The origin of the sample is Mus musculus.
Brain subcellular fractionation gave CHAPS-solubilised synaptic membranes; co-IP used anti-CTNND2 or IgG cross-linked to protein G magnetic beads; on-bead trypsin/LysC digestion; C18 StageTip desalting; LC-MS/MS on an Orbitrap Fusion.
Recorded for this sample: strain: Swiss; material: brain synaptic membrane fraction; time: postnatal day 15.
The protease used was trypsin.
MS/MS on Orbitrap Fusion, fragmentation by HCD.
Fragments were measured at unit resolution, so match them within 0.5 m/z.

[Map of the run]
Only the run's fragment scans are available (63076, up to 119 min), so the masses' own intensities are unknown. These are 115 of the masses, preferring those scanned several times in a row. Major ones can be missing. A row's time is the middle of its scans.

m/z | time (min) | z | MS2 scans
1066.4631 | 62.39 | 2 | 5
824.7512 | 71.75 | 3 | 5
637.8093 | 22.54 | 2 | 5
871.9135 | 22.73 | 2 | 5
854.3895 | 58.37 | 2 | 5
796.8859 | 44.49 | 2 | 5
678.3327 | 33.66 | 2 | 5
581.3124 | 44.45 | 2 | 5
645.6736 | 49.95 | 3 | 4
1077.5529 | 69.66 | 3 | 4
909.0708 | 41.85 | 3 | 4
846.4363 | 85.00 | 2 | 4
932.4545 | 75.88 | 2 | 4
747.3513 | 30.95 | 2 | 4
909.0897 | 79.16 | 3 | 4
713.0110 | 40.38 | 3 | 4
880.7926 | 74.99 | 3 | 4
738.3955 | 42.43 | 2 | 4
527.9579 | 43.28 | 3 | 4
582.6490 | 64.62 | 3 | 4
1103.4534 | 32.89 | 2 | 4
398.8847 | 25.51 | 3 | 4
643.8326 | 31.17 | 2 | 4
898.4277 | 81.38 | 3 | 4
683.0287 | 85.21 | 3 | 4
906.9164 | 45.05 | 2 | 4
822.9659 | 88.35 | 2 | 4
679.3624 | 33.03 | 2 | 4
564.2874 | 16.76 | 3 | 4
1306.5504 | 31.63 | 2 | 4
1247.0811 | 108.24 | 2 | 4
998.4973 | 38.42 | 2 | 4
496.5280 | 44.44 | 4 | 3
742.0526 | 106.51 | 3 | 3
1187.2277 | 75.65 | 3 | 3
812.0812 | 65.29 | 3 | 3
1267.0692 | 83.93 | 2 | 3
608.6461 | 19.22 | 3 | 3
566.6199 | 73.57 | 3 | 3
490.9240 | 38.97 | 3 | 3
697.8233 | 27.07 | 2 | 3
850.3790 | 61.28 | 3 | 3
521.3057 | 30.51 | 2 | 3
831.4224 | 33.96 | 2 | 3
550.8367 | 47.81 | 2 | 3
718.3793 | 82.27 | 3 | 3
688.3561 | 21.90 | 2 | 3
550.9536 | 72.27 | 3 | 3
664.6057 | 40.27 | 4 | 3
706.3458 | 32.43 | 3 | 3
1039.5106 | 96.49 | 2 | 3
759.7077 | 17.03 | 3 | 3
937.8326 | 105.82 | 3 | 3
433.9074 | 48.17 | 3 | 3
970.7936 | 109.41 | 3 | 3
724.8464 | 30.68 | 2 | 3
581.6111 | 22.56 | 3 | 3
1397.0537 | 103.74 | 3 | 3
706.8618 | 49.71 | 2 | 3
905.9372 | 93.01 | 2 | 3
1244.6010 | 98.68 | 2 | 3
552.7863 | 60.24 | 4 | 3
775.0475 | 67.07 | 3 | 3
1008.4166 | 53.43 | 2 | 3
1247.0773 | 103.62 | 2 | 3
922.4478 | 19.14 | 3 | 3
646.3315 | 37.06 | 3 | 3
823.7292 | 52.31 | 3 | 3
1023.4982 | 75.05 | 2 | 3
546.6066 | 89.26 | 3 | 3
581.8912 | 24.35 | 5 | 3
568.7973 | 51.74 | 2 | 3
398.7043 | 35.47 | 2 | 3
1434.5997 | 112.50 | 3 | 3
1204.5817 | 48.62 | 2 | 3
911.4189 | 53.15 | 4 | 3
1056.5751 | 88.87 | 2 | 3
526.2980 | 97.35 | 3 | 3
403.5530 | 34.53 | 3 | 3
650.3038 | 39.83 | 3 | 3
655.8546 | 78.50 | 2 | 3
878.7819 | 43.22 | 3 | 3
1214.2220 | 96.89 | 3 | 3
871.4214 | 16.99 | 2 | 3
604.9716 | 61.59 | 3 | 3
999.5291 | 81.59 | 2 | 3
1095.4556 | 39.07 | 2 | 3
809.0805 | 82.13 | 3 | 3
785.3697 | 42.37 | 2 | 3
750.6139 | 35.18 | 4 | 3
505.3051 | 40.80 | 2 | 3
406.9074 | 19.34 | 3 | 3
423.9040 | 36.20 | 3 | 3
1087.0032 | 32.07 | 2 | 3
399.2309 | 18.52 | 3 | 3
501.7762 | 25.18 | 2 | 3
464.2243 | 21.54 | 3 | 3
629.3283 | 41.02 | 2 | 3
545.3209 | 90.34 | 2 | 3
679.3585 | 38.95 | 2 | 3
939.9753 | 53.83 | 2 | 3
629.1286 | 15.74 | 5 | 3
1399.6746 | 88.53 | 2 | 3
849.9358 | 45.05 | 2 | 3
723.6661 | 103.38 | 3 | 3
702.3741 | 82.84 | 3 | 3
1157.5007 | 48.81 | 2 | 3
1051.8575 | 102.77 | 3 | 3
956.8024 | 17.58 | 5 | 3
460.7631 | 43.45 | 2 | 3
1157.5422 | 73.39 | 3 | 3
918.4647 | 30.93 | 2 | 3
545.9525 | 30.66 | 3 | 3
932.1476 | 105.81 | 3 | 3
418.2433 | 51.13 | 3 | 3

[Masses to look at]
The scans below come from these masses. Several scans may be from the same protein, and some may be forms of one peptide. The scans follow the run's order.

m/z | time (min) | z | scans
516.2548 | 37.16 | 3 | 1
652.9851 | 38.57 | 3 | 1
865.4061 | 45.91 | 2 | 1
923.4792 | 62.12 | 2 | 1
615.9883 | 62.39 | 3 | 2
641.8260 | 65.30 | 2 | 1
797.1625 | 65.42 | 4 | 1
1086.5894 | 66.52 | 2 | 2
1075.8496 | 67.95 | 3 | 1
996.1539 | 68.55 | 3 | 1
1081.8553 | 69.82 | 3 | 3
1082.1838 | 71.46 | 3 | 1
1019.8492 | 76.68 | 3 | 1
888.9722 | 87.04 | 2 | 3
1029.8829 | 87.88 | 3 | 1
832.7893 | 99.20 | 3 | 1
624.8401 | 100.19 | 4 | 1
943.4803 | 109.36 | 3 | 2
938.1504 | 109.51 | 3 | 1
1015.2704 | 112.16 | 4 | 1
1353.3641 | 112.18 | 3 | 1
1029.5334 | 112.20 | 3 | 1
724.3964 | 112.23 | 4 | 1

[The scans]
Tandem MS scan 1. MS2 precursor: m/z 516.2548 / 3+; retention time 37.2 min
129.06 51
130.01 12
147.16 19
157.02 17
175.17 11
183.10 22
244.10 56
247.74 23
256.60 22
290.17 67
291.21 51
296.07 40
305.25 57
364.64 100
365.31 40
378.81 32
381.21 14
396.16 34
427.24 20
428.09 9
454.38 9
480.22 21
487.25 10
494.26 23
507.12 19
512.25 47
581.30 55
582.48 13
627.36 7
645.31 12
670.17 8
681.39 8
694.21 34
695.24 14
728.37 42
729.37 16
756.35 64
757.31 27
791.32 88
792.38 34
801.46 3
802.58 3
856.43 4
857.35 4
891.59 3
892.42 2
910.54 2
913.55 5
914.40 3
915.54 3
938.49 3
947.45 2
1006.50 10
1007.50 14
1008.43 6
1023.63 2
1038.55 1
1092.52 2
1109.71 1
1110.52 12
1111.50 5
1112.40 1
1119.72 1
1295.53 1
Fragment assignments: 147.16 -> y1+ +K | 480.22 -> y4+ +SMD | 581.30 -> y5+ +T | 694.21 -> y6+ +L | 791.32 -> y7+ +P | 396.16 -> y7++ | 938.49 -> y8+ +F | 627.36 -> y11++ +MSP | 512.25 -> b4+ | 256.60 -> b4++ | 305.25 -> b5++ +P | 756.35 -> b6+ +F | 378.81 -> b6++ | 427.24 -> b7++ +P | 129.06 -> y1-H2O+ | 244.10 -> y2-H2O+ | 494.26 -> b4-H2O+ | 582.48 -> y5+ iso1 | 695.24 -> y6+ iso1 | 757.31 -> b6+ iso1 | 792.38 -> y7+ iso1
Ranking:
1. HRMSPFPLTSMDK (99%)
From: Gephyrin (Gphn, Q8BUV3)

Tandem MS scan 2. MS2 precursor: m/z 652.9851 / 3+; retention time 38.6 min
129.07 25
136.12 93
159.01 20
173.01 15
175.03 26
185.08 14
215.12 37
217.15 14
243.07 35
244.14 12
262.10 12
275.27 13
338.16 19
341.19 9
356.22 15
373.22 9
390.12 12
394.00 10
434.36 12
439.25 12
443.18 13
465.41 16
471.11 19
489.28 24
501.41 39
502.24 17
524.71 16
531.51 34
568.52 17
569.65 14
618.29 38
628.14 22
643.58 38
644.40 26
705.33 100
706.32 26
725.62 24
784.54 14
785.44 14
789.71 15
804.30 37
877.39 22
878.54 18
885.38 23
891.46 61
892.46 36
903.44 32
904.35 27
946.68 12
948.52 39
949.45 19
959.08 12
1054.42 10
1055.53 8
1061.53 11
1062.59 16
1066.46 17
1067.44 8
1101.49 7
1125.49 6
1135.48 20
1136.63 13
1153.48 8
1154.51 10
Fragment assignments: 175.03 -> y1+ +R | 262.10 -> y2+ +S | 390.12 -> y3+ +Q | 489.28 -> y4+ +V | 618.29 -> y5+ +E | 705.33 -> y6+ +S | 804.30 -> y7+ +V | 891.46 -> y8+ +S | 1054.42 -> y9+ +Y | 341.19 -> b3+ +ARL | 903.44 -> b9+ | 1066.46 -> b10+ +Y | 1153.48 -> b11+ +S | 784.54 -> b15++ | 885.38 -> b9-H2O+ | 443.18 -> b9-H2O++ | 524.71 -> b10-H2O++ | 1135.48 -> b11-H2O+ | 1125.49 -> a11+ | 136.12 -> immonium Y | 706.32 -> y6+ iso1 | 892.46 -> y8+ iso1 | 1055.53 -> y9+ iso1 | 1067.44 -> b10+ iso1 | 1136.63 -> b11-H2O+ iso1
Ranking:
1. ARLPSCSSTYSVSEVQSR (99%)
From: Gephyrin (Gphn, Q8BUV3)

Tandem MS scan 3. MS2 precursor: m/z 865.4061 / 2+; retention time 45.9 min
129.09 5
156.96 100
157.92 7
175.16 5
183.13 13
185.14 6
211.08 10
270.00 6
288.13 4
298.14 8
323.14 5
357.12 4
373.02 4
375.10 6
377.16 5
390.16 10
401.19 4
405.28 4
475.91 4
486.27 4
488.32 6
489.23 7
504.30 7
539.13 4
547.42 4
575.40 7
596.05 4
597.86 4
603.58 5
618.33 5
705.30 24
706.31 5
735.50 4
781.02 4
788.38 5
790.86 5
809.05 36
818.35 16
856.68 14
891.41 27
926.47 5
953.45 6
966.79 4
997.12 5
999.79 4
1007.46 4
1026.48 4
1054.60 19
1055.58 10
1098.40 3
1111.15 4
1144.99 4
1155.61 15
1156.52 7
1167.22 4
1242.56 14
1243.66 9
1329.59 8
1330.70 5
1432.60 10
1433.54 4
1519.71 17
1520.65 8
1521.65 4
Against scan 2, this peptide measures about 227.14 Da lighter. The peaks in common include scan 2's y1+, y3+, y4+, y5+, y6+, y8+ and y9+. Moved by the same mass: scan 2's b11+ to 926.47 (b9+ here).
Fragment assignments: 175.16 -> y1+ +R | 390.16 -> y3+ +QS | 489.23 -> y4+ +V | 618.33 -> y5+ +E | 705.30 -> y6+ +S | 891.41 -> y8+ +SV | 1054.60 -> y9+ +Y | 1155.61 -> y10+ +T | 1242.56 -> y11+ +S | 1329.59 -> y12+ +S | 1432.60 -> y13+ +C | 1519.71 -> y14+ +S | 809.05 -> y15++ +P | 211.08 -> b2+ +LP | 298.14 -> b3+ +S | 401.19 -> b4+ +C | 488.32 -> b5+ +S | 926.47 -> b9+ | 156.96 -> y1-H2O+ | 1007.46 -> b10-H2O+ | 183.13 -> a2+ | 856.68 -> precursor-H2O++ | 706.31 -> y6+ iso1 | 1055.58 -> y9+ iso1 | 1156.52 -> y10+ iso1 | 1243.66 -> y11+ iso1 | 1330.70 -> y12+ iso1 | 1433.54 -> y13+ iso1 | 1520.65 -> y14+ iso1
Ranking:
1. LPSCSSTYSVSEVQSR (99%)
From: Gephyrin (Gphn, Q8BUV3)

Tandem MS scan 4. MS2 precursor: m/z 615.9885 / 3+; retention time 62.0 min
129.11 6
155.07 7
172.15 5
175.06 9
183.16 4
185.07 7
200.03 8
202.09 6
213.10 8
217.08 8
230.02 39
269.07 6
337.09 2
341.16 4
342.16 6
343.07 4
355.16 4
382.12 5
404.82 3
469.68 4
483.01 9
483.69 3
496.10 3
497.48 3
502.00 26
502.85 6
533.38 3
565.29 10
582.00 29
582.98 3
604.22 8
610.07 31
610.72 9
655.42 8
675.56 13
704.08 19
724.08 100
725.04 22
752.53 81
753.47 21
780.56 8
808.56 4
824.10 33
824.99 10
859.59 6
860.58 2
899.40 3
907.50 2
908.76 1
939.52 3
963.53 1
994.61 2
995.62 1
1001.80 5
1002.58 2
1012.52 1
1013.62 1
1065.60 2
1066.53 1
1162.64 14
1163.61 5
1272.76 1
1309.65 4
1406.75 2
Fragment assignments: 175.06 -> y1+ +R | 565.29 -> y5+ | 808.56 -> y7+ +KD | 404.82 -> y7++ | 907.50 -> y8+ +V | 994.61 -> y9+ +S | 1065.60 -> y10+ +A | 533.38 -> y10++ | 1162.64 -> y11+ +P | 582.00 -> y11++ | 1309.65 -> y12+ +F | 655.42 -> y12++ | 1406.75 -> y13+ +P | 704.08 -> y13++ | 752.53 -> y14++ +P | 502.00 -> y14+++ | 230.02 -> b2+ +DN | 939.52 -> b9+ | 213.10 -> b2-NH3+ | 202.09 -> a2+ | 610.07 -> precursor-H2O+++ | 995.62 -> y9+ iso1 | 1066.53 -> y10+ iso1 | 1163.61 -> y11+ iso1
Ranking:
1. DNLPPFPASVKDGYAVR (99%)
From: Gephyrin (Gphn, Q8BUV3)

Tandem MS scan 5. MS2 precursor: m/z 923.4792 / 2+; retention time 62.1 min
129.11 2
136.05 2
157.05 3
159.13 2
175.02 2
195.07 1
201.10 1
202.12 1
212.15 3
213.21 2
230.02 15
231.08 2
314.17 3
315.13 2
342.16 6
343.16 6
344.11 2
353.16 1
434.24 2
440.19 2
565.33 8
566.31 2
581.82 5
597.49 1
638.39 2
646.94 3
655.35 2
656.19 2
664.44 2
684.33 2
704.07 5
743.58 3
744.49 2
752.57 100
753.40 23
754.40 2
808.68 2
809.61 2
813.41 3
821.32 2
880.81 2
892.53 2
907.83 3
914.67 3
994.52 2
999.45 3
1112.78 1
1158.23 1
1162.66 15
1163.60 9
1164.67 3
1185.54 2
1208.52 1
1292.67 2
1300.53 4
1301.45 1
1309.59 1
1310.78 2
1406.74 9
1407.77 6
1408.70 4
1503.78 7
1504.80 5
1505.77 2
The same neutral mass as scan 4, in a different charge state and at about the same time. Recurring here: that scan's y5+, y9+, y11+, y11++, y12++, y13+, y13++ and y14++.
Fragment assignments: 175.02 -> y1+ +R | 565.33 -> y5+ | 994.52 -> y9+ | 1162.66 -> y11+ +PA | 581.82 -> y11++ | 655.35 -> y12++ +F | 1406.74 -> y13+ +P | 704.07 -> y13++ | 1503.78 -> y14+ +P | 752.57 -> y14++ | 230.02 -> b2+ +DN | 343.16 -> b3+ +L | 440.19 -> b4+ +P | 684.33 -> b6+ +PF | 157.05 -> y1-H2O+ | 212.15 -> b2-H2O+ | 202.12 -> a2+ | 914.67 -> precursor-H2O++ | 136.05 -> immonium Y | 566.31 -> y5+ iso1 | 1163.60 -> y11+ iso1 | 1407.77 -> y13+ iso1 | 1504.80 -> y14+ iso1
Ranking:
1. DNLPPFPASVKDGYAVR (99%)
From: Gephyrin (Gphn, Q8BUV3)

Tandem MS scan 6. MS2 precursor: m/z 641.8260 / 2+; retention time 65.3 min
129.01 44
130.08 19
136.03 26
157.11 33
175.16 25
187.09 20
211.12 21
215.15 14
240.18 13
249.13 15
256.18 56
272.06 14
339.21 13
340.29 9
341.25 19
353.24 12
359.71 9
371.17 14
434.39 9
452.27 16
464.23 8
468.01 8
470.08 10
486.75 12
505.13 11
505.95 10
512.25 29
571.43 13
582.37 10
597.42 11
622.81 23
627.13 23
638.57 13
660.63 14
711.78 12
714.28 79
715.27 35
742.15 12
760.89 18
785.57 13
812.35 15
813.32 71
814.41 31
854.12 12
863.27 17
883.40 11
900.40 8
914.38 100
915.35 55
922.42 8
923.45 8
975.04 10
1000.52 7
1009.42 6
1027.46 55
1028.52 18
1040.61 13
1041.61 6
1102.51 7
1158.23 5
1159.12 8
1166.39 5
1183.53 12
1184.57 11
Fragment assignments: 175.16 -> y1+ +R | 512.25 -> y4+ +SCF | 627.13 -> y5+ +D | 714.28 -> y6+ +S | 813.32 -> y7+ +V | 914.38 -> y8+ +T | 1027.46 -> y9+ +L | 1183.53 -> y11+ +GV | 157.11 -> b2+ +VG | 256.18 -> b3+ +V | 1009.42 -> y9-H2O+ | 452.27 -> b5-H2O+ | 129.01 -> a2+ | 341.25 -> a4+ | 715.27 -> y6+ iso1 | 814.41 -> y7+ iso1 | 915.35 -> y8+ iso1 | 1028.52 -> y9+ iso1 | 1184.57 -> y11+ iso1
Ranking:
1. VGVLTVSDSCFR (99%)
From: Gephyrin (Gphn, Q8BUV3)

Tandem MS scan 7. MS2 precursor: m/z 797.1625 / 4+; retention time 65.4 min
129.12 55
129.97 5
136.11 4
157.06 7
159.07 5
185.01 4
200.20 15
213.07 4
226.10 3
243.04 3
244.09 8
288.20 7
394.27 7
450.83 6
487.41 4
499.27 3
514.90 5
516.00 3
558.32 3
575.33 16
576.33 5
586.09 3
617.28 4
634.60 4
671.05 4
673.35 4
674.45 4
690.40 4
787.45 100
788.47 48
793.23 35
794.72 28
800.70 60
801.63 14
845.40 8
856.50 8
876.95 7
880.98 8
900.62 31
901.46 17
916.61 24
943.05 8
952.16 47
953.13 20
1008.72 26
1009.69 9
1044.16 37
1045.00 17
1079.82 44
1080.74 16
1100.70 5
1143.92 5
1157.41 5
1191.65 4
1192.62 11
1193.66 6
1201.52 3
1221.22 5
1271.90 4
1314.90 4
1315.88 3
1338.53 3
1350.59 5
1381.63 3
Fragment assignments: 575.33 -> y5+ | 288.20 -> y5++ | 690.40 -> y6+ +D | 787.45 -> y7+ +P | 394.27 -> y7++ | 900.62 -> y8+ +I | 450.83 -> y8++ | 514.90 -> y9++ +K | 586.09 -> y11++ +AA | 856.50 -> y17++ | 1314.90 -> y26++ | 876.95 -> y26+++ | 487.41 -> b5+ | 1338.53 -> b14+ | 845.40 -> b17++ +HIT | 880.98 -> b18++ +A | 916.61 -> b19++ +A | 952.16 -> b20++ +A | 1008.72 -> b21++ +L | 1044.16 -> b22++ +A | 1079.82 -> b23++ +A | 800.70 -> b25+++ +KI | 673.35 -> y6-NH3+ | 226.10 -> b2-H2O+ | 943.05 -> b20-H2O++ | 794.72 -> b16++ or b25-H2O+++ | 576.33 -> y5+ iso1 | 788.47 -> y7+ iso1 | 901.46 -> y8+ iso1
Ranking:
1. KDSGVASTEDSSSSHITAAALAAKIPDSIISR (99%)
From: Gephyrin (Gphn, Q8BUV3)

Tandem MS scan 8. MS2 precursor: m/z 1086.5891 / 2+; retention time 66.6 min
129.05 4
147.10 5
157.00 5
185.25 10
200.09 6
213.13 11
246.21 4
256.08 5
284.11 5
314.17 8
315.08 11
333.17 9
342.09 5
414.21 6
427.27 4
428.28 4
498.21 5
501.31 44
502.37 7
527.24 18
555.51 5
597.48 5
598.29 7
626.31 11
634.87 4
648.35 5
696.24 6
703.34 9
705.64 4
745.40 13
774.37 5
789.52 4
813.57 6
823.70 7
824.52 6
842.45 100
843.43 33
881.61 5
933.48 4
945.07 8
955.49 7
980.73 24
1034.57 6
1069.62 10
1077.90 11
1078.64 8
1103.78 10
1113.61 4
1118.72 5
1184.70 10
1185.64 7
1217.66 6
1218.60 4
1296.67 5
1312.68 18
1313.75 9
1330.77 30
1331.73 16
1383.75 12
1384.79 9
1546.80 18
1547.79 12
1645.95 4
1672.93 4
Fragment assignments: 147.10 -> y1+ +K | 246.21 -> y2+ +V | 333.17 -> y3+ +S | 501.31 -> y5+ +PA | 648.35 -> y6+ +F | 745.40 -> y7+ +P | 842.45 -> y8+ +P | 955.49 -> y9+ +L | 1069.62 -> y10+ +N | 1184.70 -> y11+ +D | 1312.68 -> y12+ +K | 1383.75 -> y13+ +A | 1546.80 -> y14+ +Y | 1645.95 -> y15+ +V | 945.07 -> y17++ +QD | 980.73 -> y18++ +A | 213.13 -> b2+ +VL | 284.11 -> b3+ +A | 527.24 -> b5+ +QD | 626.31 -> b6+ +V | 789.52 -> b7+ +Y | 1217.66 -> b11+ | 1330.77 -> b12+ +L | 129.05 -> y1-H2O+ | 315.08 -> y3-H2O+ | 185.25 -> a2+ | 256.08 -> a3+ | 598.29 -> a6+ | 1077.90 -> precursor-H2O++ | 502.37 -> y5+ iso1 | 843.43 -> y8+ iso1 | 1185.64 -> y11+ iso1 | 1218.60 -> b11+ iso1 | 1313.75 -> y12+ iso1 | 1331.73 -> b12+ iso1 | 1384.79 -> y13+ iso1 | 1547.79 -> y14+ iso1
Ranking:
1. VLAQDVYAKDNLPPFPASVK (99%)
From: Gephyrin (Gphn, Q8BUV3)

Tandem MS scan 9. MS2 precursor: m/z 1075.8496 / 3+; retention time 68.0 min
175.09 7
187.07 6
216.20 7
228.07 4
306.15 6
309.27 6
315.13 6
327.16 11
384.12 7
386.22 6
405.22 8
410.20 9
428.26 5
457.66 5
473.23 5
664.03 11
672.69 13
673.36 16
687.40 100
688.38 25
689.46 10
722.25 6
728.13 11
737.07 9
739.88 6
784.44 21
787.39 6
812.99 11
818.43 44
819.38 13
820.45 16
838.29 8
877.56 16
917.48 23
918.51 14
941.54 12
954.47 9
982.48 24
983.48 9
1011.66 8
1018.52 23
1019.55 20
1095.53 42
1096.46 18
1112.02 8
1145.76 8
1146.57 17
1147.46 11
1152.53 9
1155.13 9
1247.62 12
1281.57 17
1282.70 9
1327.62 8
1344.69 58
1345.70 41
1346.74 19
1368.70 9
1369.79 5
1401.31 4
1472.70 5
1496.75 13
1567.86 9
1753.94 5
Fragment assignments: 175.09 -> y1+ +R | 306.15 -> y2+ +M | 405.22 -> y3+ +V | 687.40 -> y6+ +PGQ | 818.43 -> y7+ +M | 410.20 -> y7++ | 917.48 -> y8+ +V | 1018.52 -> y9+ +T | 1146.57 -> y10+ +Q | 1247.62 -> y11+ +T | 1344.69 -> y12+ +P | 1472.70 -> y13+ +Q | 737.07 -> y13++ | 315.13 -> b4+ | 722.25 -> b8+ | 982.48 -> b10+ +FI | 1095.53 -> b11+ +I | 1152.53 -> b12+ +G | 1281.57 -> b13+ +E | 1368.70 -> b14+ +S | 1496.75 -> b15+ +Q | 1567.86 -> b16+ +A | 784.44 -> b16++ | 812.99 -> b17++ +G | 1753.94 -> b18+ +E | 877.56 -> b18++ | 941.54 -> b19++ +Q | 1155.13 -> b23++ | 1327.62 -> y12-NH3+ | 739.88 -> b15-H2O++ | 384.12 -> a5+ | 954.47 -> a10+ | 688.38 -> y6+ iso1 | 819.38 -> y7+ iso1 | 918.51 -> y8+ iso1 | 983.48 -> b10+ iso1 | 1096.46 -> b11+ iso1 | 1147.46 -> y10+ iso1 | 1282.70 -> b13+ iso1 | 1345.70 -> y12+ iso1 | 1369.79 -> b14+ iso1
Ranking:
1. AADGPGD[Dehydrated]RFIIGESQAGEQPTQTVMPGQVMR (75%)
2. AAD[Dehydrated]GPGDRFIIGESQAGEQPTQTVMPGQVMR (10%)
These differ only in where the modification sits.
From: Gephyrin (Gphn, Q8BUV3)

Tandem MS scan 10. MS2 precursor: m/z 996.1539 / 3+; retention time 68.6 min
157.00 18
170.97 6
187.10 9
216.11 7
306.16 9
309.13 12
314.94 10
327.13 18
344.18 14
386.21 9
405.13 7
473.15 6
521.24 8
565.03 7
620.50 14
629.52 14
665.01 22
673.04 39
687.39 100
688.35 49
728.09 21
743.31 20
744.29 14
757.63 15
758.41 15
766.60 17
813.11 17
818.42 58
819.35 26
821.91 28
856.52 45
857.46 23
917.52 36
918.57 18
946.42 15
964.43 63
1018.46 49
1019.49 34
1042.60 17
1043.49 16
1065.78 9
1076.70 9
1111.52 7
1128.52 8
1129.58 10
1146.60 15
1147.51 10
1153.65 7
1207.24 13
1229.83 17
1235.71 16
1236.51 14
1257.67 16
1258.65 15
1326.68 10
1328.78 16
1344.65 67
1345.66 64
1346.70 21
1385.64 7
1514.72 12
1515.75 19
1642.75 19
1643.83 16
Fragment assignments: 306.16 -> y2+ +MR | 405.13 -> y3+ +V | 687.39 -> y6+ +PGQ | 344.18 -> y6++ | 818.42 -> y7+ +M | 917.52 -> y8+ +V | 1018.46 -> y9+ +T | 1146.60 -> y10+ +Q | 1344.65 -> y12+ +PT | 673.04 -> y12++ | 327.13 -> b4+ | 743.31 -> b7+ +RFI | 856.52 -> b8+ +I | 1042.60 -> b10+ +GE | 1129.58 -> b11+ +S | 1257.67 -> b12+ +Q | 629.52 -> b12++ | 1328.78 -> b13+ +A | 665.01 -> b13++ | 1385.64 -> b14+ +G | 1514.72 -> b15+ +E | 1642.75 -> b16+ +Q | 821.91 -> b16++ | 1128.52 -> y10-H2O+ | 1326.68 -> y12-H2O+ | 309.13 -> b4-H2O+ | 1111.52 -> b11-H2O+ | 813.11 -> b16-H2O++ | 964.43 -> y18-H2O++ or y18-NH3++ | 688.35 -> y6+ iso1 | 819.35 -> y7+ iso1 | 857.46 -> b8+ iso1 | 918.57 -> y8+ iso1 | 1019.49 -> y9+ iso1 | 1147.51 -> y10+ iso1 | 1258.65 -> b12+ iso1 | 1345.66 -> y12+ iso1 | 1643.83 -> b16+ iso1
Ranking:
1. GPGDRFIIGESQAGEQPTQTVMPGQVMR (99%)
From: Gephyrin (Gphn, Q8BUV3)

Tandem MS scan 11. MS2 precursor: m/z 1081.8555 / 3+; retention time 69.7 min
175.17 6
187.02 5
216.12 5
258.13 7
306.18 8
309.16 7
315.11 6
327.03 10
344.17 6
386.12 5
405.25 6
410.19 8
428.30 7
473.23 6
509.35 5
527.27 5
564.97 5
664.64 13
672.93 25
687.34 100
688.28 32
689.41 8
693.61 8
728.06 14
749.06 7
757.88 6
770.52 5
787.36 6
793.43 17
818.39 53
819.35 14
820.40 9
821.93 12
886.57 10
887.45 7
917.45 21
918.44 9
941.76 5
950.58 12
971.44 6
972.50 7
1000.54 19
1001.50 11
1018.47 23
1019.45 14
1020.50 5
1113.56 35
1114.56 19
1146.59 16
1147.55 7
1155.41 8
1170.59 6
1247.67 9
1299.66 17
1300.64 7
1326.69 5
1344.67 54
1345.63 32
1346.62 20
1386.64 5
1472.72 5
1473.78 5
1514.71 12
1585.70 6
Relative to scan 10, the neutral mass is about 257.10 Da heavier. The peaks in common include scan 10's y6+, y6++, y7+, y8+, y9+, y10+, y12+ and y12++. Shifted by that mass, divided by the ion's charge: that scan's b10+ to 1299.66 (b13+ here), b11+ to 1386.64 (b14+ here), b12+ to 1514.71 (b15+ here), b12++ to 757.88 (b15++ here), b13+ to 1585.70 (b16+ here).
Fragment assignments: 175.17 -> y1+ +R | 306.18 -> y2+ +M | 405.25 -> y3+ +V | 687.34 -> y6+ +PGQ | 344.17 -> y6++ | 818.39 -> y7+ +M | 917.45 -> y8+ +V | 1018.47 -> y9+ +T | 1146.59 -> y10+ +Q | 1247.67 -> y11+ +T | 1344.67 -> y12+ +P | 672.93 -> y12++ | 1472.72 -> y13+ +Q | 258.13 -> b3+ +AAD | 315.11 -> b4+ +G | 1170.59 -> b12+ | 1299.66 -> b13+ +E | 1386.64 -> b14+ +S | 1514.71 -> b15+ +Q | 757.88 -> b15++ | 1585.70 -> b16+ +A | 793.43 -> b16++ | 821.93 -> b17++ +G | 886.57 -> b18++ +E | 950.58 -> b19++ +Q | 1326.69 -> y12-H2O+ | 972.50 -> a10+ | 1000.54 -> b10+ or y9-H2O+ | 1113.56 -> b11+ or b22++ | 688.28 -> y6+ iso1 | 819.35 -> y7+ iso1 | 918.44 -> y8+ iso1 | 1019.45 -> y9+ iso1 | 1147.55 -> y10+ iso1 | 1300.64 -> b13+ iso1 | 1345.63 -> y12+ iso1 | 1473.78 -> y13+ iso1
Ranking:
1. AADGPGDRFIIGESQAGEQPTQTVMPGQVMR (99%)
From: Gephyrin (Gphn, Q8BUV3)

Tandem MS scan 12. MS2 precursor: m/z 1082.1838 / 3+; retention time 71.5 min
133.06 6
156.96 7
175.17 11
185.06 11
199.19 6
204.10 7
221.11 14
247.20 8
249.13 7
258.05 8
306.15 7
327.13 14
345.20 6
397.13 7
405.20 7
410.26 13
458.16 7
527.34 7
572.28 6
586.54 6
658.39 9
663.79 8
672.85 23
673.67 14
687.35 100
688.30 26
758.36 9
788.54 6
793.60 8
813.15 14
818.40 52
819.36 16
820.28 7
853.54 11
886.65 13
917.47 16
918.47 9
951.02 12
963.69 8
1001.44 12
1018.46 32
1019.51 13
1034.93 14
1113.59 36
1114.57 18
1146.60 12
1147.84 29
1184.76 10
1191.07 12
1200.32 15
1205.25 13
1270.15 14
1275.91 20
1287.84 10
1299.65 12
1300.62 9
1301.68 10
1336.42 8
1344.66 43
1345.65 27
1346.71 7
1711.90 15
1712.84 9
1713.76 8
Fragment assignments: 175.17 -> y1+ +R | 306.15 -> y2+ +M | 405.20 -> y3+ +V | 687.35 -> y6+ +PGQ | 818.40 -> y7+ +M | 917.47 -> y8+ +V | 1018.46 -> y9+ +T | 1146.60 -> y10+ +Q | 1344.66 -> y12+ +PT | 672.85 -> y12++ | 1034.93 -> y29+++ | 258.05 -> b3+ +AAD | 1113.59 -> b11+ | 1299.65 -> b13+ +GE | 758.36 -> b15++ +SQ[Deamidated] | 951.02 -> b19++ | 572.28 -> y5-H2O+ | 1001.44 -> y9-NH3+ | 1205.25 -> b24-H2O++ | 688.30 -> y6+ iso1 | 819.36 -> y7+ iso1 | 918.47 -> y8+ iso1 | 1019.51 -> y9+ iso1 | 1114.57 -> b11+ iso1 | 1300.62 -> b13+ iso1 | 1345.65 -> y12+ iso1
Ranking:
1. AADGPGDRFIIGESQ[Deamidated]AGEQPTQTVMPGQVMR (35%)
2. AADGPGDRFIIGESQAGEQ[Deamidated]PTQTVMPGQVMR (20%)
3. AADGPGDR[Deamidated]FIIGESQAGEQPTQTVMPGQVMR (5%)
These differ only in where the modification sits.
From: Gephyrin (Gphn, Q8BUV3), if the peptide is right

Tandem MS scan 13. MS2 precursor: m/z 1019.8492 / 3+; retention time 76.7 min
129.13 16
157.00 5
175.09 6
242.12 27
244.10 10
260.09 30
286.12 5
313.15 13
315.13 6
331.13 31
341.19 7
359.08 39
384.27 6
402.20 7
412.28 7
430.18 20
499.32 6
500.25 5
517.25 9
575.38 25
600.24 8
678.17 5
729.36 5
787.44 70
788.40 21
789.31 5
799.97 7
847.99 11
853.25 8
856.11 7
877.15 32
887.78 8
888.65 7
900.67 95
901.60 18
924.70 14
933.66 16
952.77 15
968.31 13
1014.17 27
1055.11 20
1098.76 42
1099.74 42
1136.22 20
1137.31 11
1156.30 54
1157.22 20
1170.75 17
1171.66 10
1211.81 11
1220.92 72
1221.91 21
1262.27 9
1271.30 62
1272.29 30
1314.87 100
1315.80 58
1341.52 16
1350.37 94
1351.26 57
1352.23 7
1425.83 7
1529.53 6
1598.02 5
Against scan 7, the neutral mass is about 128.10 Da lighter. The peaks in common include that scan's y5+, y7+, y17++, y26++ and y26+++. Moved by the same mass, divided by the ion's charge: that scan's b5+ to 359.08 (b4+ here), b20++ to 887.78 (b19++ here).
Fragment assignments: 575.38 -> y5+ | 787.44 -> y7+ +PD | 1170.75 -> y11+ | 678.17 -> y13++ +AL | 1425.83 -> y14+ +A | 1598.02 -> y16+ +TA | 856.11 -> y17++ +I | 924.70 -> y18++ +H | 968.31 -> y19++ +S | 1055.11 -> y21++ +SS | 1098.76 -> y22++ +S | 1156.30 -> y23++ +D | 1220.92 -> y24++ +E | 1271.30 -> y25++ +T | 1314.87 -> y26++ +S | 877.15 -> y26+++ | 1350.37 -> y27++ +A | 933.66 -> y28+++ +V | 952.77 -> y29+++ +G | 260.09 -> b3+ +DSG | 359.08 -> b4+ +V | 430.18 -> b5+ +A | 517.25 -> b6+ +S | 887.78 -> b19++ | 1136.22 -> b24++ | 244.10 -> y2-H2O+ | 1211.81 -> y24-H2O++ | 1262.27 -> y25-H2O++ | 242.12 -> b3-H2O+ | 341.19 -> b4-H2O+ | 412.28 -> b5-H2O+ | 499.32 -> b6-H2O+ | 600.24 -> b7-H2O+ | 729.36 -> b8-H2O+ | 331.13 -> a4+ | 402.20 -> a5+ | 847.99 -> y25+++ or y17-NH3++ | 900.67 -> y27+++ or y8+ | 1014.17 -> precursor-H2O+++ | 788.40 -> y7+ iso1 | 1171.66 -> y11+ iso1
Ranking:
1. DSGVASTEDSSSSHITAAALAAKIPDSIISR (99%)
From: Gephyrin (Gphn, Q8BUV3)

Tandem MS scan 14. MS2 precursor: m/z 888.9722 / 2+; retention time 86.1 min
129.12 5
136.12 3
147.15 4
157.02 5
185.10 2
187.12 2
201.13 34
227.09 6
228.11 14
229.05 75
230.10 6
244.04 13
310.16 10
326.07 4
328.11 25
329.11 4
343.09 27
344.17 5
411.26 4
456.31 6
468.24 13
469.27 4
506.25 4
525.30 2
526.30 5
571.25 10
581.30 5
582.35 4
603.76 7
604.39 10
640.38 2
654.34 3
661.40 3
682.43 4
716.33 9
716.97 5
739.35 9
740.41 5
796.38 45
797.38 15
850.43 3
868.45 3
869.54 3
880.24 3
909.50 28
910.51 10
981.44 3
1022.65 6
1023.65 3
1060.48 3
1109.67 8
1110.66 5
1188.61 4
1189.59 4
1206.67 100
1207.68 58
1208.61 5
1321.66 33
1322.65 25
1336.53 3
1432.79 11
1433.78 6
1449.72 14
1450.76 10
Fragment assignments: 147.15 -> y1+ +K | 468.24 -> y4+ +SAY | 581.30 -> y5+ +I | 682.43 -> y6+ +T | 739.35 -> y7+ +G | 796.38 -> y8+ +G | 909.50 -> y9+ +L | 1022.65 -> y10+ +L | 1109.67 -> y11+ +S | 1206.67 -> y12+ +P | 603.76 -> y12++ | 1321.66 -> y13+ +D | 661.40 -> y13++ | 1449.72 -> y14+ +Q | 229.05 -> b2+ +DL | 328.11 -> b3+ +V | 456.31 -> b4+ +Q | 571.25 -> b5+ +D | 868.45 -> b8+ +PSL | 981.44 -> b9+ +L | 129.12 -> y1-H2O+ | 1188.61 -> y12-H2O+ | 1432.79 -> y14-NH3+ | 716.33 -> y14-H2O++ | 850.43 -> b8-H2O+ | 201.13 -> a2+ | 640.38 -> a6+ | 310.16 -> y2+ or b3-H2O+ | 136.12 -> immonium Y | 469.27 -> y4+ iso1 | 740.41 -> y7+ iso1 | 797.38 -> y8+ iso1 | 910.51 -> y9+ iso1 | 1023.65 -> y10+ iso1 | 1110.66 -> y11+ iso1 | 1207.68 -> y12+ iso1 | 1322.65 -> y13+ iso1 | 1433.78 -> y14-NH3+ iso1
Ranking:
1. DLVQDPSLLGGTISAYK (99%)
From: Gephyrin (Gphn, Q8BUV3)

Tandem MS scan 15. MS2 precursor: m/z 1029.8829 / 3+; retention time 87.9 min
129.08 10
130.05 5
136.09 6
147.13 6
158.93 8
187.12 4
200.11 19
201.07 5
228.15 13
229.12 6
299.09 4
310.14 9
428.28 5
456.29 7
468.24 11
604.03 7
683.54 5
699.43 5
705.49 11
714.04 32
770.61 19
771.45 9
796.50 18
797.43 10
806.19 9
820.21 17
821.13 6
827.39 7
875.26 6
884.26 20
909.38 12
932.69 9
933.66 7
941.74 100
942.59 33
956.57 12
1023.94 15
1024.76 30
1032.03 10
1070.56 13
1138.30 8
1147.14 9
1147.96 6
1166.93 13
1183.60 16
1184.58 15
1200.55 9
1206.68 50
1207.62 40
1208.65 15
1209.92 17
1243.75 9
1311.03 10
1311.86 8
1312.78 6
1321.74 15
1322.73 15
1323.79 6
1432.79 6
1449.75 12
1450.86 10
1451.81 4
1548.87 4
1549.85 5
Compared with scan 14, this peptide measures about 1310.70 Da heavier. Shared peaks include that scan's y1+, y4+, y8+, y9+, y12+, y12++, y13+ and y14+.
Fragment assignments: 147.13 -> y1+ +K | 310.14 -> y2+ +Y | 468.24 -> y4+ +SA | 796.50 -> y8+ | 909.38 -> y9+ +L | 1206.68 -> y12+ +PSL | 604.03 -> y12++ | 1321.74 -> y13+ +D | 1449.75 -> y14+ +Q | 1548.87 -> y15+ +V | 228.15 -> b2+ +NL | 299.09 -> b3+ +A | 428.28 -> b4+ +E | 699.43 -> b6+ +DR | 956.57 -> b9+ +SGI | 1070.56 -> b10+ +N | 1183.60 -> b11+ +L | 714.04 -> b13++ +KD | 770.61 -> b14++ +L | 820.21 -> b15++ +V | 884.26 -> b16++ +Q | 941.74 -> b17++ +D | 1311.03 -> b25++ | 129.08 -> y1-H2O+ | 1432.79 -> y14-NH3+ | 932.69 -> b17-H2O++ | 1024.76 -> b19-H2O++ | 200.11 -> a2+ | 1023.94 -> precursor-H2O+++ | 136.09 -> immonium Y | 797.43 -> y8+ iso1 | 1184.58 -> b11+ iso1 | 1207.62 -> y12+ iso1 | 1322.73 -> y13+ iso1 | 1450.86 -> y14+ iso1
Ranking:
1. NLAEDRSGINLKDLVQDPSLLGGTISAYK (99%)
From: Gephyrin (Gphn, Q8BUV3)

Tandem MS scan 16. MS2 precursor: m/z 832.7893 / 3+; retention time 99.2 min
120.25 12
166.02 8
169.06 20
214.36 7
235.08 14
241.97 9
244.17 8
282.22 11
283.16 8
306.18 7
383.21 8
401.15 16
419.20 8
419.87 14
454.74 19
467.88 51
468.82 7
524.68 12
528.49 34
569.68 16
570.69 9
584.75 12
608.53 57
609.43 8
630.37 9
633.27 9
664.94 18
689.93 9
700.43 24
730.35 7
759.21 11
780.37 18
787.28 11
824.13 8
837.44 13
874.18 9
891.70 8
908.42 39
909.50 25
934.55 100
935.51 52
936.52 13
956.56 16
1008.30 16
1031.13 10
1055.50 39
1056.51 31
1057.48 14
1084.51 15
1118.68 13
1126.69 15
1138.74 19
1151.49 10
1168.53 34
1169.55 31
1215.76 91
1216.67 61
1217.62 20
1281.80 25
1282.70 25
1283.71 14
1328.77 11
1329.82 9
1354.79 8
Fragment assignments: 700.43 -> y6+ | 837.44 -> y7+ +H | 419.20 -> y7++ | 934.55 -> y8+ +P | 467.88 -> y8++ | 1118.68 -> y10+ +AL | 1215.76 -> y11+ +P | 608.53 -> y11++ | 1328.77 -> y12+ +L | 664.94 -> y12++ | 633.27 -> b6+ | 780.37 -> b7+ +F | 908.42 -> b8+ +Q | 454.74 -> b8++ | 1055.50 -> b9+ +F | 528.49 -> b9++ | 1168.53 -> b10+ +I | 584.75 -> b10++ | 689.93 -> b12++ +LP | 306.18 -> y5-H2O++ | 169.06 -> b2-NH3+ | 1151.49 -> b10-NH3+ | 383.21 -> b4-H2O+ or y3-H2O+ | 401.15 -> b4+ or y3+ | 909.50 -> b8+ iso1 | 935.51 -> y8+ iso1 | 1056.51 -> b9+ iso1 | 1169.55 -> b10+ iso1 | 1216.67 -> y11+ iso1 | 1329.82 -> y12+ iso1
Ranking:
1. KGSQECFQFILPALPHAIDLLR (99%)
From: Gephyrin (Gphn, Q8BUV3)

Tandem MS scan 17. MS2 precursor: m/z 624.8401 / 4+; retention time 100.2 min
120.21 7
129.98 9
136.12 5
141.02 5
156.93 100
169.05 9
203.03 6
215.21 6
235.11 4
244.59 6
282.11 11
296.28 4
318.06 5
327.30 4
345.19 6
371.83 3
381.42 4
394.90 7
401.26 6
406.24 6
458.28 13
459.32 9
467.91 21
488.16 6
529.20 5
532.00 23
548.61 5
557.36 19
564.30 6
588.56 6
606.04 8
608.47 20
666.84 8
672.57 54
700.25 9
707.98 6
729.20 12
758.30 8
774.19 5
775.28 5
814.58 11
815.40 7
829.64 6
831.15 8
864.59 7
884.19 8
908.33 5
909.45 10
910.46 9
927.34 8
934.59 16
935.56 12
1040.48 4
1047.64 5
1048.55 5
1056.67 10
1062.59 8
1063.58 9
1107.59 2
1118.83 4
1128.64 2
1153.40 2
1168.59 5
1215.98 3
The same neutral mass as scan 16, at another charge. Shared peaks include that scan's b8+, b10+, y6+, y8++, y10+ and y11++.
Fragment assignments: 700.25 -> y6+ | 467.91 -> y8++ +PH | 1047.64 -> y9+ +L | 1118.83 -> y10+ +A | 608.47 -> y11++ +P | 908.33 -> b8+ | 1168.59 -> b10+ +FI | 156.93 -> y1-H2O+ | 169.05 -> b2-NH3+ | 934.59 -> y8+ or b17++ | 120.21 -> immonium F
Ranking:
1. KGSQECFQFILPALPHAIDLLR (90%)
From: Gephyrin (Gphn, Q8BUV3)

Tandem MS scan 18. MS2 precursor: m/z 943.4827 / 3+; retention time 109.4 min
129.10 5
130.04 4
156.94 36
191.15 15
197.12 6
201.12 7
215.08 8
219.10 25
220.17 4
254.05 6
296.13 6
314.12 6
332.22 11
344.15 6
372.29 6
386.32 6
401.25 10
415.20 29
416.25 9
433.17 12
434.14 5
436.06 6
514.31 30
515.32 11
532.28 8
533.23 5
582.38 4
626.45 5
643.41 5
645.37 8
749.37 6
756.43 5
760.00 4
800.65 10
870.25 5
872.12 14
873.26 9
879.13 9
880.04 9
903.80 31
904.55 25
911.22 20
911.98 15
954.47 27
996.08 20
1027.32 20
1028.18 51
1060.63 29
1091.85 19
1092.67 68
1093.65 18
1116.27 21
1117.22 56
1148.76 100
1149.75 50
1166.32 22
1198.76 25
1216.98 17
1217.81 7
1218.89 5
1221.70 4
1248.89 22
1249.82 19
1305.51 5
Fragment assignments: 870.25 -> y7+ | 749.37 -> y13++ | 903.80 -> y16++ +PVL | 954.47 -> y17++ +T | 1028.18 -> y18++ +M[Oxidation] | 1092.67 -> y19++ +E | 1148.76 -> y20++ +L | 1198.76 -> y21++ +V | 1248.89 -> y22++ +T | 219.10 -> b2+ +AF | 332.22 -> b3+ +I | 433.17 -> b4+ +T | 532.28 -> b5+ +V | 645.37 -> b6+ +L | 156.94 -> y1-H2O+ | 215.08 -> y2-NH3+ | 201.12 -> b2-H2O+ | 314.12 -> b3-H2O+ | 415.20 -> b4-H2O+ | 514.31 -> b5-H2O+ | 756.43 -> b7-H2O+ | 191.15 -> a2+ | 1216.98 -> b22-H2O++ or b22-NH3++ | 416.25 -> b4-H2O+ iso1 | 515.32 -> b5-H2O+ iso1
Ranking:
1. AFITVLEM[Oxidation]TPVLGTEIINYRDGM[Oxidation]GR (99%)
From: Gephyrin (Gphn, Q8BUV3)

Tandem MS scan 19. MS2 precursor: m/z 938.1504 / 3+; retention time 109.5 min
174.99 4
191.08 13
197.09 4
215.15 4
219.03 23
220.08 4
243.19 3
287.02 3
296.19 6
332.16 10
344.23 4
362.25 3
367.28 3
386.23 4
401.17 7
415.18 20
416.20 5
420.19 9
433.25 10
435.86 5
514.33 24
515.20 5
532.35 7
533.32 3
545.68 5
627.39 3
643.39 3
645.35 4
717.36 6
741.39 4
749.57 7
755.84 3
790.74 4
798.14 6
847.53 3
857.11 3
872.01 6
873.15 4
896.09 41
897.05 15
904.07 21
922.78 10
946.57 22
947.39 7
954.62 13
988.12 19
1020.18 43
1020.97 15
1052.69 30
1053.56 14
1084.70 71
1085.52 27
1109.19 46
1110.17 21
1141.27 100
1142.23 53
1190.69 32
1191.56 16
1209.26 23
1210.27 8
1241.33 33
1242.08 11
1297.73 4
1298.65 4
Against scan 18, the neutral mass is about 16.00 Da lighter. Recurring here: that scan's b2+, b3+, b4+, b5+ and b6+. Moved by the same mass, divided by the ion's charge: scan 18's y13++ to 741.39, y16++ to 896.09, y17++ to 946.57, y18++ to 1020.18, y19++ to 1084.70.
Fragment assignments: 174.99 -> y1+ +R | 420.19 -> y4+ +GMG | 741.39 -> y13++ | 798.14 -> y14++ +L | 847.53 -> y15++ +V | 896.09 -> y16++ +P | 946.57 -> y17++ +T | 1020.18 -> y18++ +M[Oxidation] | 1084.70 -> y19++ +E | 1141.27 -> y20++ +L | 1190.69 -> y21++ +V | 1241.33 -> y22++ +T | 1297.73 -> y23++ +I | 219.03 -> b2+ +AF | 332.16 -> b3+ +I | 433.25 -> b4+ +T | 532.35 -> b5+ +V | 645.35 -> b6+ +L | 922.78 -> b17++ | 215.15 -> y2-NH3+ | 415.18 -> b4-H2O+ | 514.33 -> b5-H2O+ | 627.39 -> b6-H2O+ | 1052.69 -> b19-H2O++ | 191.08 -> a2+ | 416.20 -> b4-H2O+ iso1 | 515.20 -> b5-H2O+ iso1 | 533.32 -> b5+ iso1
Ranking:
1. AFITVLEM[Oxidation]TPVLGTEIINYRDGMGR (95%)
From: Gephyrin (Gphn, Q8BUV3)

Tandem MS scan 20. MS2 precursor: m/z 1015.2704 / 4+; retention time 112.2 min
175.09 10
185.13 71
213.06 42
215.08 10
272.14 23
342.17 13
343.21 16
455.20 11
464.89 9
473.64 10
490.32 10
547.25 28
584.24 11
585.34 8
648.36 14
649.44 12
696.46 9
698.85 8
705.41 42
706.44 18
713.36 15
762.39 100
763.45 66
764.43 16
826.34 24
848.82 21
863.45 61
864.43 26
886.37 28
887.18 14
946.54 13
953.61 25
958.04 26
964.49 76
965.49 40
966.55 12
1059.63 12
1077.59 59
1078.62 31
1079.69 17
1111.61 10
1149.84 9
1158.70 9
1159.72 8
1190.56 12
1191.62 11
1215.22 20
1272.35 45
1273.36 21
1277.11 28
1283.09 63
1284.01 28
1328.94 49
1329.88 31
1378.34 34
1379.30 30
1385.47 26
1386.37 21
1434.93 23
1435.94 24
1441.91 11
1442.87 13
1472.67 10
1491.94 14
Fragment assignments: 175.09 -> y1+ +R | 272.14 -> y2+ +P | 343.21 -> y3+ +A | 490.32 -> y4+ +F | 547.25 -> y5+ +G | 648.36 -> y6+ +T | 705.41 -> y7+ +G | 762.39 -> y8+ +G | 863.45 -> y9+ +T | 964.49 -> y10+ +T | 1077.59 -> y11+ +L | 1190.56 -> y12+ +I | 1283.09 -> y34+++ | 698.85 -> b12++ | 1378.34 -> b23++ | 1434.93 -> b24++ +L | 946.54 -> y10-H2O+ | 185.13 -> a2+ | 213.06 -> b2+ or b4++ | 706.44 -> y7+ iso1 | 864.43 -> y9+ iso1 | 965.49 -> y10+ iso1 | 1078.62 -> y11+ iso1 | 1191.62 -> y12+ iso1
Ranking:
1. IVPDEIEEIKETLIDWCDEKELNLILTTGGTGFAPR (90%)
From: Gephyrin (Gphn, Q8BUV3)

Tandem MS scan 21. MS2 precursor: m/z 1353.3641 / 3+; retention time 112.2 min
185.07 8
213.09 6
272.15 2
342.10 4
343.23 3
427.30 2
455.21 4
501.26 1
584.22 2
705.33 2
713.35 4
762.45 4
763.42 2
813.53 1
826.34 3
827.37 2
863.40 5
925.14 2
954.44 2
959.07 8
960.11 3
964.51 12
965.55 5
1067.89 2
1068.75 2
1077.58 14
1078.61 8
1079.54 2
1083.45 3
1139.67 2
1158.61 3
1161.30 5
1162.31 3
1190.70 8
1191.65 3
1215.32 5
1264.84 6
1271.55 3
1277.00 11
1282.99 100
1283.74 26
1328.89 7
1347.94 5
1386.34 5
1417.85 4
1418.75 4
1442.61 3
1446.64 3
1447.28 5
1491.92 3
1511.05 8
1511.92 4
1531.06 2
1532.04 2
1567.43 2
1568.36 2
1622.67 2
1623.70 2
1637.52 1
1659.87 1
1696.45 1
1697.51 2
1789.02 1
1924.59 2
The same neutral mass as scan 20, at another charge and at about the same time. The peaks in common include that scan's y2+, y8+, y9+, y10+, y11+, y12+ and y34+++.
Fragment assignments: 272.15 -> y2+ +PR | 762.45 -> y8+ | 863.40 -> y9+ +T | 964.51 -> y10+ +T | 1077.58 -> y11+ +L | 1190.70 -> y12+ +I | 1417.85 -> y14+ +NL | 959.07 -> y18++ | 1161.30 -> y21++ +WCD | 1446.64 -> y26++ | 1511.05 -> y27++ +K | 1567.43 -> y28++ +I | 1282.99 -> y34+++ | 213.09 -> b2+ +IV | 1264.84 -> b21++ | 1277.00 -> y34-H2O+++ or y34-NH3+++ | 763.42 -> y8+ iso1 | 965.55 -> y10+ iso1 | 1078.61 -> y11+ iso1 | 1191.65 -> y12+ iso1 | 1418.75 -> y14+ iso1
Ranking:
1. IVPDEIEEIKETLIDWCDEKELNLILTTGGTGFAPR (99%)
From: Gephyrin (Gphn, Q8BUV3)

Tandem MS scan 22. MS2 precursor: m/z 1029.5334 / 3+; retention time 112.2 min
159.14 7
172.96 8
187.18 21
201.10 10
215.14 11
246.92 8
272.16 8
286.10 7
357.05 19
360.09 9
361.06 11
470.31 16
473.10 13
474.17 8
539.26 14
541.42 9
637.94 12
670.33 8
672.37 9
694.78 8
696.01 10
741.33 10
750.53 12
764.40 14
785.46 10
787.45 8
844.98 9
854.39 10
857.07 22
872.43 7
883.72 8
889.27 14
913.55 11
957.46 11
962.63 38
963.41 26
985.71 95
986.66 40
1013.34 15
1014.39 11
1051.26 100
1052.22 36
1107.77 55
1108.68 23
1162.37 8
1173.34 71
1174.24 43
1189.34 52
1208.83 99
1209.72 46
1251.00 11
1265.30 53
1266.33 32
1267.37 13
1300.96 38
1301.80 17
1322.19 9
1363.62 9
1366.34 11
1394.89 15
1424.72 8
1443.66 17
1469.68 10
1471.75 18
Fragment assignments: 750.53 -> y14++ | 857.07 -> y16++ +NV | 913.55 -> y17++ +L | 985.71 -> y19++ +GS | 1051.26 -> y20++ +M | 1107.77 -> y21++ +L | 1173.34 -> y22++ +M | 1208.83 -> y23++ +A | 1265.30 -> y24++ +L | 1300.96 -> y25++ +A | 1366.34 -> y26++ +M | 1394.89 -> y27++ +G | 1443.66 -> y28++ +P | 962.63 -> y28+++ | 201.10 -> b2+ +EA | 670.33 -> b7+ | 741.33 -> b8+ +A | 872.43 -> b9+ +M | 539.26 -> b6-H2O+ | 854.39 -> b9-H2O+ | 957.46 -> y18++ or a10+
Ranking:
1. EAPGMALAMLMGSLNVTPLGMLSRPVCGIR via the M+1 peak (98%)
From: Gephyrin (Gphn, Q8BUV3)

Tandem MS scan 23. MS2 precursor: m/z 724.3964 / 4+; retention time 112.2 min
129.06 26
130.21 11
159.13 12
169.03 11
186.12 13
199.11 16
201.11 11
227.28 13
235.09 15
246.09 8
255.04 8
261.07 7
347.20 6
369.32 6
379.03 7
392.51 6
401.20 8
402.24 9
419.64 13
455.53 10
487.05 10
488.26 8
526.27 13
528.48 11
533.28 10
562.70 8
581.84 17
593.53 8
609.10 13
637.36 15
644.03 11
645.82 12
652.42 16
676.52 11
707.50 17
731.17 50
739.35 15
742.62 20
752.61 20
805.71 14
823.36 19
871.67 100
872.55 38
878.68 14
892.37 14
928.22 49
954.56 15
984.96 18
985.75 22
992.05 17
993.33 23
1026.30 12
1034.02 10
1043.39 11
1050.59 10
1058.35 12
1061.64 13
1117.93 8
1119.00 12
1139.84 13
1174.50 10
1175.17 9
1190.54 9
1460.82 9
Fragment assignments: 246.09 -> y2+ +VK | 1460.82 -> y13+ | 731.17 -> y13++ | 823.36 -> y15++ +AL | 871.67 -> y16++ +P | 928.22 -> y17++ +L | 1058.35 -> y19++ +FI | 402.24 -> b4+ | 652.42 -> b6+ +CF | 129.06 -> y1-H2O+ | 255.04 -> b3-H2O+ | 984.96 -> y18++ or b18++
Ranking:
1. GSQECFQFILPALPHAIDLLRDAIVK (90%)
From: Gephyrin (Gphn, Q8BUV3)

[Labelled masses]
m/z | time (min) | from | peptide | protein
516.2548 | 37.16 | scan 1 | HRMSPFPLTSMDK | Gphn
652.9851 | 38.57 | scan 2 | ARLPSCSSTYSVSEVQSR | Gphn
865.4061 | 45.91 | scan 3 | LPSCSSTYSVSEVQSR | Gphn
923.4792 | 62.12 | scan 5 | DNLPPFPASVKDGYAVR | Gphn
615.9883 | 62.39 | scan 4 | DNLPPFPASVKDGYAVR | Gphn
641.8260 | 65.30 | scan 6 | VGVLTVSDSCFR | Gphn
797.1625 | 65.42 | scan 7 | KDSGVASTEDSSSSHITAAALAAKIPDSIISR | Gphn
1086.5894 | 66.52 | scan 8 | VLAQDVYAKDNLPPFPASVK | Gphn
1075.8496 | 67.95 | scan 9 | AADGPGD[Dehydrated]RFIIGESQAGEQPTQTVMPGQVMR (site uncertain) | Gphn
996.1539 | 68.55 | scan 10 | GPGDRFIIGESQAGEQPTQTVMPGQVMR | Gphn
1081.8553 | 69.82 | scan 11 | AADGPGDRFIIGESQAGEQPTQTVMPGQVMR | Gphn
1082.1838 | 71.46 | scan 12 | AADGPGDRFIIGESQ[Deamidated]AGEQPTQTVMPGQVMR (only a guess) | Gphn, if the peptide is right
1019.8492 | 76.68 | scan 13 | DSGVASTEDSSSSHITAAALAAKIPDSIISR | Gphn
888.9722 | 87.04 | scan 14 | DLVQDPSLLGGTISAYK | Gphn
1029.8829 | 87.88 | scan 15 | NLAEDRSGINLKDLVQDPSLLGGTISAYK | Gphn
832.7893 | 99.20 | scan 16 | KGSQECFQFILPALPHAIDLLR | Gphn
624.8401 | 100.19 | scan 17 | KGSQECFQFILPALPHAIDLLR | Gphn
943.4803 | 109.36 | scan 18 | AFITVLEM[Oxidation]TPVLGTEIINYRDGM[Oxidation]GR | Gphn
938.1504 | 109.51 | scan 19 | AFITVLEM[Oxidation]TPVLGTEIINYRDGMGR | Gphn
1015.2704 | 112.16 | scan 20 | IVPDEIEEIKETLIDWCDEKELNLILTTGGTGFAPR | Gphn
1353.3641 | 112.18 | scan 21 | IVPDEIEEIKETLIDWCDEKELNLILTTGGTGFAPR | Gphn
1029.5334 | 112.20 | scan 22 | EAPGMALAMLMGSLNVTPLGMLSRPVCGIR via the M+1 peak | Gphn
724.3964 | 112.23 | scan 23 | GSQECFQFILPALPHAIDLLRDAIVK | Gphn

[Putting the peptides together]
- Scans 1, 2, 3, 4, 5, 6, 7, 8, 9, 10, 11, 13, 14, 15, 16, 17, 18, 19, 20, 21, 22 and 23: 17 peptides of Gephyrin (Gphn, Q8BUV3). These scans cover residues 17-93, 107-136, 149-175, 220-251, 308-325 and 349-443 of its 769 residues. Scan 12 may belong here too.